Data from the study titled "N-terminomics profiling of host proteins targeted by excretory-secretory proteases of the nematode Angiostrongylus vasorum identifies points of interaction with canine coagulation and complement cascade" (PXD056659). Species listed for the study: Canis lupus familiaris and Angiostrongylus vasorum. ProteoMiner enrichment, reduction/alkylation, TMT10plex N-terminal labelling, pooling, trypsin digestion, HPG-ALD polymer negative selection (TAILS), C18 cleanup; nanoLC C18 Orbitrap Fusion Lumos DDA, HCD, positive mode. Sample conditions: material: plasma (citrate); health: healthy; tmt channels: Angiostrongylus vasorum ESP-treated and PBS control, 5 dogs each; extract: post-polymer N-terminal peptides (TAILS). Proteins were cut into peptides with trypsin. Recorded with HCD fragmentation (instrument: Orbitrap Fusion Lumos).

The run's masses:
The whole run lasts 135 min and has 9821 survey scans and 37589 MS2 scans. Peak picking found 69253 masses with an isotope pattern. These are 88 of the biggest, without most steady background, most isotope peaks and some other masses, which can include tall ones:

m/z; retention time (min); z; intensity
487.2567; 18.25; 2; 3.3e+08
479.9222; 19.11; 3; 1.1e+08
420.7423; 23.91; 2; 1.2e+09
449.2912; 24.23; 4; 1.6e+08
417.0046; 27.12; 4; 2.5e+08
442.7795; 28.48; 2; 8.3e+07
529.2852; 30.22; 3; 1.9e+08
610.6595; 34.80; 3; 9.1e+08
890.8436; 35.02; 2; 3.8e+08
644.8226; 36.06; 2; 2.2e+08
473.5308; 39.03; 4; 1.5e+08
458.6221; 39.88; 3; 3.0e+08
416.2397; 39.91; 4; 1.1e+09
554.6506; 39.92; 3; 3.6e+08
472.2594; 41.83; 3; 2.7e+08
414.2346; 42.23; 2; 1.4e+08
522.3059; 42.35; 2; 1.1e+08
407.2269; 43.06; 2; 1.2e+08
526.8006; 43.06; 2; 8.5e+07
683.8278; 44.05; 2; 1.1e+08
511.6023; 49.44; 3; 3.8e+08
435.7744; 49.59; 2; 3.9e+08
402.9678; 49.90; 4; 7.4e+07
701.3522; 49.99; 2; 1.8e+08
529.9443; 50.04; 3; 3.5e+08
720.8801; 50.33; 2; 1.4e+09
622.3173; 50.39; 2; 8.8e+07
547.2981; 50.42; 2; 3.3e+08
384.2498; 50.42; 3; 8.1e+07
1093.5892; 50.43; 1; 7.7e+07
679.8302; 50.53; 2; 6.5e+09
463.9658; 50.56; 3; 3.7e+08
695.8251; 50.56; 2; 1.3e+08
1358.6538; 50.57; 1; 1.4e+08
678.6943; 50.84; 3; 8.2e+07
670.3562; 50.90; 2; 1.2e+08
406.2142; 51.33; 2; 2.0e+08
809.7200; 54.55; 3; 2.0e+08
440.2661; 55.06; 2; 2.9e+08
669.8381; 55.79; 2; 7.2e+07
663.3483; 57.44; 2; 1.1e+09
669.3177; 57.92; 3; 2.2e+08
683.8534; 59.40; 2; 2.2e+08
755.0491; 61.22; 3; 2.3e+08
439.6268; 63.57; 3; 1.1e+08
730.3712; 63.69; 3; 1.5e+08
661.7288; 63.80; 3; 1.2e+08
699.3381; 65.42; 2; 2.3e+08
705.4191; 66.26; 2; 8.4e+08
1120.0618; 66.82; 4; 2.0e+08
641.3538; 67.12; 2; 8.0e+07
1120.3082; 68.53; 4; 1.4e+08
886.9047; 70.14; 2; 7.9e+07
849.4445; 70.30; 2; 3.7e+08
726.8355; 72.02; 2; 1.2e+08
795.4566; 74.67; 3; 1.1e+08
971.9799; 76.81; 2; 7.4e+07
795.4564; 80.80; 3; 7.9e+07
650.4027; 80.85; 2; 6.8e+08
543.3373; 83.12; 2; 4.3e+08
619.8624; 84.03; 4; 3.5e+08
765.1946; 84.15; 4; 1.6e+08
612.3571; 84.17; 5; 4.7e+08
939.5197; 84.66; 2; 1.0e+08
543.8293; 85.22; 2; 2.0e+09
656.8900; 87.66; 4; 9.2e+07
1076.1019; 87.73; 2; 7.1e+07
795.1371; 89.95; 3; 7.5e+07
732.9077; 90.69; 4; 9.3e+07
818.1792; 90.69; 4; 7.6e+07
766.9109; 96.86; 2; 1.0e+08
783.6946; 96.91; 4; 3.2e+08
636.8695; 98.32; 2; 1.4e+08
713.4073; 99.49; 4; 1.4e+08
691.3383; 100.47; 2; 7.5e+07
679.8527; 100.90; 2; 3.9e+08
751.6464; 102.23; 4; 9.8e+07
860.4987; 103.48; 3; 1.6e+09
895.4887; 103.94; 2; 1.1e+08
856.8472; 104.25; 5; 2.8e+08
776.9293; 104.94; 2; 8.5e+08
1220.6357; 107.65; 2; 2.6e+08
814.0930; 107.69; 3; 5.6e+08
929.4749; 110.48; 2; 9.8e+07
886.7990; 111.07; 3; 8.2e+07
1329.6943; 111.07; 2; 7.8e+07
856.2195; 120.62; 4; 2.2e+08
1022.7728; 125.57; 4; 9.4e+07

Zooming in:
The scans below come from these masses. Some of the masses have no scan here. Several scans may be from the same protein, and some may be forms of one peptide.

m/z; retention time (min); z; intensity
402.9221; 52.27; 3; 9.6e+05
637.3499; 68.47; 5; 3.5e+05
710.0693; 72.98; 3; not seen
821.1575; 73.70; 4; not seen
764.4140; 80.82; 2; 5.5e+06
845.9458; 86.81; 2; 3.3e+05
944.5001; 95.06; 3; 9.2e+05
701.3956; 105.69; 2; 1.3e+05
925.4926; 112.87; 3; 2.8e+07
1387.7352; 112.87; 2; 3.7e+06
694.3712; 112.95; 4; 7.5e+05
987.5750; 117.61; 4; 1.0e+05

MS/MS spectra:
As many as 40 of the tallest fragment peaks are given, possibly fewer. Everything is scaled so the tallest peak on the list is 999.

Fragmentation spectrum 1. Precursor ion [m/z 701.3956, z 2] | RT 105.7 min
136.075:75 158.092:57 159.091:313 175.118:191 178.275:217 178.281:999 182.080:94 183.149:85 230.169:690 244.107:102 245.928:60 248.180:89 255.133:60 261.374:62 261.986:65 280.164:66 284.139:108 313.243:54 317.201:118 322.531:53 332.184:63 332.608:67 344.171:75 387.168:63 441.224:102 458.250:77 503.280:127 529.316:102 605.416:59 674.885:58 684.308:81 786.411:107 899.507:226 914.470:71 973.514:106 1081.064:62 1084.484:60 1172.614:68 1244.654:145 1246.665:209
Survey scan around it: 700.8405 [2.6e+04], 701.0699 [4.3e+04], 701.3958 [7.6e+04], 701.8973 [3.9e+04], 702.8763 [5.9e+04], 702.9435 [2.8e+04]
Match: (tmt)-SWPWQISLR
ID confidence: confident
From: Plasminogen (PLG, A0A8C0N481, Canis lupus)
Annotation:
whole tag: 230.169
imm(W): 159.091
y7: 899.507
y1: 175.118
b2: 503.280
b1: 317.201
b4: 786.411
b5: 914.470
y1-NH3: 158.092

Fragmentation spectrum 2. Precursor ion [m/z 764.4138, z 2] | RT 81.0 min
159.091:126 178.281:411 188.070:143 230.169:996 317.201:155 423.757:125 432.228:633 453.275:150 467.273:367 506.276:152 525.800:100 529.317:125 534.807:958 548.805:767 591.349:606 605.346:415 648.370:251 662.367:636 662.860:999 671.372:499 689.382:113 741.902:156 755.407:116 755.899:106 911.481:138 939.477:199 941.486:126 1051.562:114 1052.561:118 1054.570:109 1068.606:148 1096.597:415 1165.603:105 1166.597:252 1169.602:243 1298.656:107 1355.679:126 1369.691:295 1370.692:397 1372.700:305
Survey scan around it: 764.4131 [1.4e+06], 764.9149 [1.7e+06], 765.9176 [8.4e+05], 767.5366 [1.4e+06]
Match: (tmt)-SDGK(tmt)SYLNW
ID confidence: confident
From: Ig-like domain-containing protein (A0A8C0SLK7, Canis lupus)
Annotation:
whole tag: 230.169
b6^2+: 548.805
b8^2+: 662.367
b2: 432.228
b7^2+: 605.346
b6: 1096.597
b5^2+: 467.273
b1: 317.201
a6: 1068.606
imm(W): 159.091
b4^2+: 423.757
p-H2O^2+: 755.407
p-NH3^2+: 755.899

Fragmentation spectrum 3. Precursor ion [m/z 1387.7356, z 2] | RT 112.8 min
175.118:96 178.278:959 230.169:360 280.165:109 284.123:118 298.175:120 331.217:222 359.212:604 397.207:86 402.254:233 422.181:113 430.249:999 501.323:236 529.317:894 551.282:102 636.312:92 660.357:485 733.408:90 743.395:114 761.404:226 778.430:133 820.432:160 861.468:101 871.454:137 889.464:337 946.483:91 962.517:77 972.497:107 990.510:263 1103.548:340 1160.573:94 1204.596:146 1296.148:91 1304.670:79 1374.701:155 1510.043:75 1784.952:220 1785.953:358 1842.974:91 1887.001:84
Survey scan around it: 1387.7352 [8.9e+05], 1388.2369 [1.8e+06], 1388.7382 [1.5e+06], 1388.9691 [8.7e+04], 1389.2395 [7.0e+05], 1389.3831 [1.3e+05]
Match: (tmt)-EAVMTQTPLSLAVTPGELATISC(cam)R
ID confidence: confident
From: Ig-like domain-containing protein (A0A8C0SLK7, Canis lupus)
Annotation:
b2: 430.249
b3: 529.317
b1: 359.212
b4: 660.357
whole tag: 230.169
y17 isotope: 1785.953
y10: 1103.548
b6: 889.464
b7: 990.510
a3: 501.323
a2: 402.254
b5: 761.404
a1: 331.217
y17: 1784.952
y7: 820.432
y13: 1374.701
y11: 1204.596
b6-H2O: 871.454
int. PLS: 298.175
int. PGE: 284.123
b5-H2O: 743.395
y3: 422.181
int. PLS-H2O: 280.165
b7-H2O: 972.497
a6: 861.468
y1: 175.118
y5: 636.312
a5: 733.408
int. PGEL: 397.207
a7: 962.517

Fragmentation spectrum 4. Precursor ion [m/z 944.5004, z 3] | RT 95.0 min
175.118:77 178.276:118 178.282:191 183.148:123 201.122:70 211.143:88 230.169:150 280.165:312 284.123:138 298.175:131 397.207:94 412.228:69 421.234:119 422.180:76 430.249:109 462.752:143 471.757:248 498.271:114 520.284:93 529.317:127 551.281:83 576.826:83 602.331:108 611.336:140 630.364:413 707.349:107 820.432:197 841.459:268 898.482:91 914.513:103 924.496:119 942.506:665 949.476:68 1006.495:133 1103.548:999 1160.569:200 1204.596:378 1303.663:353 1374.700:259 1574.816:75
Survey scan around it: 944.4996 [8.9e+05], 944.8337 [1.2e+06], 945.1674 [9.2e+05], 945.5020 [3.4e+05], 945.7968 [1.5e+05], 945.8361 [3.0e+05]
Compared with scan 3, this peptide measures about 57.02 Da heavier. The peaks in common include that scan's y1, y3, y7, y10, y11 and y13.
Match: (tmt)-GEAVMTQTPLSLAVTPGELATISC(cam)R
ID confidence: probable
From: Ig-like domain-containing protein (A0A8C0SLK7, Canis lupus)
Annotation:
y10: 1103.548
y11: 1204.596
y12: 1303.663
int. PLS-H2O: 280.165
y13: 1374.700
y7: 820.432
whole tag: 230.169
int. PGE: 284.123
y9: 1006.495
int. PLS: 298.175
y6: 707.349
int. PGEL: 397.207
y1: 175.118
y3: 422.180
y15: 1574.816
y8: 949.476

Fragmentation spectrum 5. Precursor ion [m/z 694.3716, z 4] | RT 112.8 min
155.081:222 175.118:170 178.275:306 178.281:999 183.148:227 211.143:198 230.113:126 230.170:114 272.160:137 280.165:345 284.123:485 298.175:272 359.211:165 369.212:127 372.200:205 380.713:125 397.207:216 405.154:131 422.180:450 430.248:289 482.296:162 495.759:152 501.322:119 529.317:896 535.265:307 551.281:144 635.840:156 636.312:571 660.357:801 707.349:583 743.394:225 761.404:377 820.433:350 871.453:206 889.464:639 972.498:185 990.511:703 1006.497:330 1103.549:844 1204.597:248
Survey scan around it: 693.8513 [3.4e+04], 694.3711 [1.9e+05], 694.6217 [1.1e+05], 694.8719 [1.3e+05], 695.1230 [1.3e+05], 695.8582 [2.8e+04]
The same neutral mass as scan 3, in a different charge state and at about the same time. Shared peaks include scan 3's b6, b7, y1, y3, y5, y7, y10 and y11.
Match: (tmt)-EAVMTQTPLSLAVTPGELATISC(cam)R
ID confidence: confident
From: Ig-like domain-containing protein (A0A8C0SLK7, Canis lupus)
Annotation:
b3: 529.317
y10: 1103.549
b4: 660.357
b7: 990.511
b6: 889.464
y6: 707.349
y5: 636.312
int. PGE: 284.123
y3: 422.180
b5: 761.404
y7: 820.433
int. PLS-H2O: 280.165
y9: 1006.497
y4: 535.265
b2: 430.248
int. PLS: 298.175
y11: 1204.597
int. PL-CO: 183.148
b5-H2O: 743.394
int. PG: 155.081
int. PGEL: 397.207
b6-H2O: 871.453
int. PL: 211.143
b7-H2O: 972.498
y1: 175.118
b1: 359.211
int. PLSLA: 482.296
int. SLA: 272.160
y3-NH3: 405.154
int. AVTP: 369.212
int. TQ: 230.113
a3: 501.322
whole tag: 230.170

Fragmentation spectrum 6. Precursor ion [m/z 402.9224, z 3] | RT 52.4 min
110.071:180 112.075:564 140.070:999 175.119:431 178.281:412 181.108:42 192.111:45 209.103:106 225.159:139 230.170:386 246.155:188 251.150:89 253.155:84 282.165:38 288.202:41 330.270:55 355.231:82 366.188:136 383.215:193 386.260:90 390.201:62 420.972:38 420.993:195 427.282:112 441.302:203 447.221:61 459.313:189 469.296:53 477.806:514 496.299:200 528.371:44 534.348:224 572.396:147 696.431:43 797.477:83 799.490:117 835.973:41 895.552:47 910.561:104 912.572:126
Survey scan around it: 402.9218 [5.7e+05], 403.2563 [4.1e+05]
Match: (ac)-PITK(tmt)IHAR
ID confidence: confident
From: Enolase (S4VN45, Angiostrongylus cantonensis)
Annotation:
b1: 140.070
a1: 112.075
y6^2+: 477.806
y1: 175.119
whole tag: 230.170
y7^2+: 534.348
int. TK(tmt)-H2O: 441.302
y4: 496.299
y3: 383.215
int. TK(tmt): 459.313
y2: 246.155
imm(H): 110.071
int. ITK(tmt): 572.396
a2: 225.159
y3-NH3: 366.188
y5^2+: 427.282
int. HA: 209.103
int. IH: 251.150
b2: 253.155
y6-NH3^2+: 469.296
y3^2+: 192.111
int. HA-CO: 181.108

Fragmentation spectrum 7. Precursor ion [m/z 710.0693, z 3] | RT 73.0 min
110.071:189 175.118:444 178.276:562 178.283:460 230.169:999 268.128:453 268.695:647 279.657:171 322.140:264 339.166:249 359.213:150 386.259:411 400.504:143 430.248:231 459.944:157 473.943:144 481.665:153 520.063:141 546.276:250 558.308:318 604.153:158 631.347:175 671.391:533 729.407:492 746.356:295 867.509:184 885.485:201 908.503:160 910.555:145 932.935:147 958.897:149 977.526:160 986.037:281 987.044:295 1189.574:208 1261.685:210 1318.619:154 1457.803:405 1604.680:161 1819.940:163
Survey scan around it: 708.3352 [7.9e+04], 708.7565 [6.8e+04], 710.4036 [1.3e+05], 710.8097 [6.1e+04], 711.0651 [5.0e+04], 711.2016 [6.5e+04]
Match: (tmt)-EAQLPVIENK(tmt)VC(cam)NR
ID confidence: probable
From: Plasminogen (PLG, A0A8C0N481, Canis lupus)
Annotation:
whole tag: 230.169
b4: 671.391
y10^2+: 729.407
y1: 175.118
y10: 1457.803
b3: 558.308
b2: 430.248
y8: 1261.685
b6: 867.509
y8^2+: 631.347
b1: 359.213
int. PVIENK(tmt): 910.555

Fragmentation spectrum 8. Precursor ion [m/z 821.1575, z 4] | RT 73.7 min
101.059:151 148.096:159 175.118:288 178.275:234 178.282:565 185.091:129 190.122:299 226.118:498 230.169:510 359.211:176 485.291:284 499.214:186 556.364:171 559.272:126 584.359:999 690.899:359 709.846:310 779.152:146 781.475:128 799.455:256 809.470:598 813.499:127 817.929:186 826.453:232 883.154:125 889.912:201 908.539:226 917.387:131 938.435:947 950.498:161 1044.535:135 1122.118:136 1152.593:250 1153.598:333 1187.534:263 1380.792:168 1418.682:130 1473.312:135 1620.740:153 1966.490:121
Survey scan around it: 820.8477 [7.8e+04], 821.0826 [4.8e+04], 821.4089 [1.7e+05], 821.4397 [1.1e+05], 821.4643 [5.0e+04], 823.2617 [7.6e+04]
Match: (tmt)-SPAVPQVPSGQEPSASDC(cam)MFGNGK(tmt)GYR
ID confidence: probable
From: Plasminogen (PLG, A0A8C0N481, Canis lupus)
Annotation:
b4: 584.359
y15^2+: 938.435
b6: 809.470
whole tag: 230.169
int. PQ: 226.118
y10^2+: 709.846
y1: 175.118
b3: 485.291
y20^2+: 1187.534
b7: 908.539
y14^2+: 889.912
int. PSGQE: 499.214
a4: 556.364
y12: 1620.740
y10: 1418.682
int. PS: 185.091
a6: 781.475

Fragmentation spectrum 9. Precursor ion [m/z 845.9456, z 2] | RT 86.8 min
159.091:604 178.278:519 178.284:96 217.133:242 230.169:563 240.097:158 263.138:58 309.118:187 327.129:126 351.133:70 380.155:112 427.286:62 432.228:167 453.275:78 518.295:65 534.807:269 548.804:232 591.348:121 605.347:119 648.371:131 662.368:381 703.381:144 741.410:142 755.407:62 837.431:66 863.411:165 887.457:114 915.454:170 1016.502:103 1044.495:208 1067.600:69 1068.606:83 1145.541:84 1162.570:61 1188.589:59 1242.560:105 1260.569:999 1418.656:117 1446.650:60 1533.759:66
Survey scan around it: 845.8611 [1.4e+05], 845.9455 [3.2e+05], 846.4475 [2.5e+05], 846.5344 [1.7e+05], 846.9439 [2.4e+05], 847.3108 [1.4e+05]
Compared with scan 2, this peptide measures about 163.06 Da heavier. The peaks in common include scan 2's b2, b6^2+, b7^2+ and b8^2+.
Match: (tmt)-SDGK(tmt)SYLNWY
ID confidence: confident
From: Ig-like domain-containing protein (A0A8C0SLK7, Canis lupus)
Annotation:
imm(W): 159.091
whole tag: 230.169
b8^2+: 662.368
b6^2+: 548.804
b2: 432.228
b7^2+: 605.347
p-NH3^2+: 837.431
b9^2+: 755.407

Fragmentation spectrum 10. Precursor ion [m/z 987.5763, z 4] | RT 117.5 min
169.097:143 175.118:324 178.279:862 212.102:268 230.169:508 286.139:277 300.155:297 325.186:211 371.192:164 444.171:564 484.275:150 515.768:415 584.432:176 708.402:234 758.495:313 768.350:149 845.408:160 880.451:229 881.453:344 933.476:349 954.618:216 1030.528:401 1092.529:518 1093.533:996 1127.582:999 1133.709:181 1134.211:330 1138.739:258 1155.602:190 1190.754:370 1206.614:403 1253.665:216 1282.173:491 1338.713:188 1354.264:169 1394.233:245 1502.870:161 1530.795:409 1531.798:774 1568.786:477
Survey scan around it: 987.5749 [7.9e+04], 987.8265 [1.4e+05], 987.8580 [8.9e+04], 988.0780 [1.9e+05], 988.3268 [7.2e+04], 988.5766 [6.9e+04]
Match: ADIALLK(tmt)LSSPAVITSK(tmt)VIPAC(cam)LPPPNYVVADR
ID confidence: probable
From: Plasminogen (PLG, A0A8C0N481, Canis lupus)
Annotation:
y10: 1127.582
whole tag: 230.169
y14: 1568.786
y9^2+: 515.768
y9: 1030.528
y8: 933.476
b18^2+ isotope: 1134.211
y1: 175.118
b3: 300.155
int. VAD: 286.139
b7: 954.618
b18^2+: 1133.709
int. LLK(tmt): 584.432
b4: 371.192
b5: 484.275

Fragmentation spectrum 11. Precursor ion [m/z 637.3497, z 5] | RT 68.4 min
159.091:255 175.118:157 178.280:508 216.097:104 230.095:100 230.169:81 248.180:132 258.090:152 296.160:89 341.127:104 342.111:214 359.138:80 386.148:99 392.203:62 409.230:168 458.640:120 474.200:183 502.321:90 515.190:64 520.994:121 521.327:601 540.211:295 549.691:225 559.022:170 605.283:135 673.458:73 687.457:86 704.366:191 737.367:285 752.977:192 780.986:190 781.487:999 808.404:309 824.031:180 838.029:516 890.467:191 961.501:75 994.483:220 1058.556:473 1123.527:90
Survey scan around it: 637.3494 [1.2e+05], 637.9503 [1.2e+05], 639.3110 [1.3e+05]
Match: (tmt)-GK(tmt)K(tmt)ATTVMGIPC(cam)QEWAAQEPHR
ID confidence: probable
From: Plasminogen (PLG, A0A8C0N481, Canis lupus)
Annotation:
b9^2+: 781.487
b9^3+: 521.327
b10^2+: 838.029
y7: 808.404
y6: 737.367
imm(W): 159.091
y8: 994.483
b8^2+: 752.977
b10^3+: 559.022
y3: 409.230
y1: 175.118
int. PC(cam): 258.090
b7^3+: 458.640
int. PC(cam)-CO: 230.095
int. PC(cam)Q: 386.148
b8^3+: 502.321
y9: 1123.527
b7^2+: 687.457
whole tag: 230.169
int. PC(cam)QE: 515.190
y3-NH3: 392.203

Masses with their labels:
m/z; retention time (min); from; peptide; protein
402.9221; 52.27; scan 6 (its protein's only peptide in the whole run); (ac)-PITK(tmt)IHAR; Enolase (S4VN45) (rests on one peptide)
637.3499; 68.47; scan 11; (tmt)-GK(tmt)K(tmt)ATTVMGIPC(cam)QEWAAQEPHR; PLG
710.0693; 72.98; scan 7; (tmt)-EAQLPVIENK(tmt)VC(cam)NR; PLG
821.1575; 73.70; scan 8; (tmt)-SPAVPQVPSGQEPSASDC(cam)MFGNGK(tmt)GYR; PLG
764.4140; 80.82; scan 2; (tmt)-SDGK(tmt)SYLNW; Ig-like domain-containing protein (A0A8C0SLK7)
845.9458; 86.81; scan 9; (tmt)-SDGK(tmt)SYLNWY; Ig-like domain-containing protein (A0A8C0SLK7)
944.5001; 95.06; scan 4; (tmt)-GEAVMTQTPLSLAVTPGELATISC(cam)R; Ig-like domain-containing protein (A0A8C0SLK7)
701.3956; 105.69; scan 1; (tmt)-SWPWQISLR; PLG
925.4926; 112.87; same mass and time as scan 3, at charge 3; (tmt)-EAVMTQTPLSLAVTPGELATISC(cam)R; Ig-like domain-containing protein (A0A8C0SLK7)
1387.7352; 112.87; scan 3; (tmt)-EAVMTQTPLSLAVTPGELATISC(cam)R; Ig-like domain-containing protein (A0A8C0SLK7)
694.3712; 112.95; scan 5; (tmt)-EAVMTQTPLSLAVTPGELATISC(cam)R; Ig-like domain-containing protein (A0A8C0SLK7)
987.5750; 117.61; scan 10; ADIALLK(tmt)LSSPAVITSK(tmt)VIPAC(cam)LPPPNYVVADR; PLG

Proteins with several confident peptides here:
- Scans 1, 7, 8, 10 and 11: 5 peptides of Plasminogen (PLG, A0A8C0N481, Canis lupus). These scans cover residues 466-514, 593-601, 666-698 and 720-733 of its 812 residues.
- Scans 2, 3, 4, 5 and 9: 4 peptides of Ig-like domain-containing protein (A0A8C0SLK7, Canis lupus). These scans cover residues 20-44 and 52-61 of its 162 residues.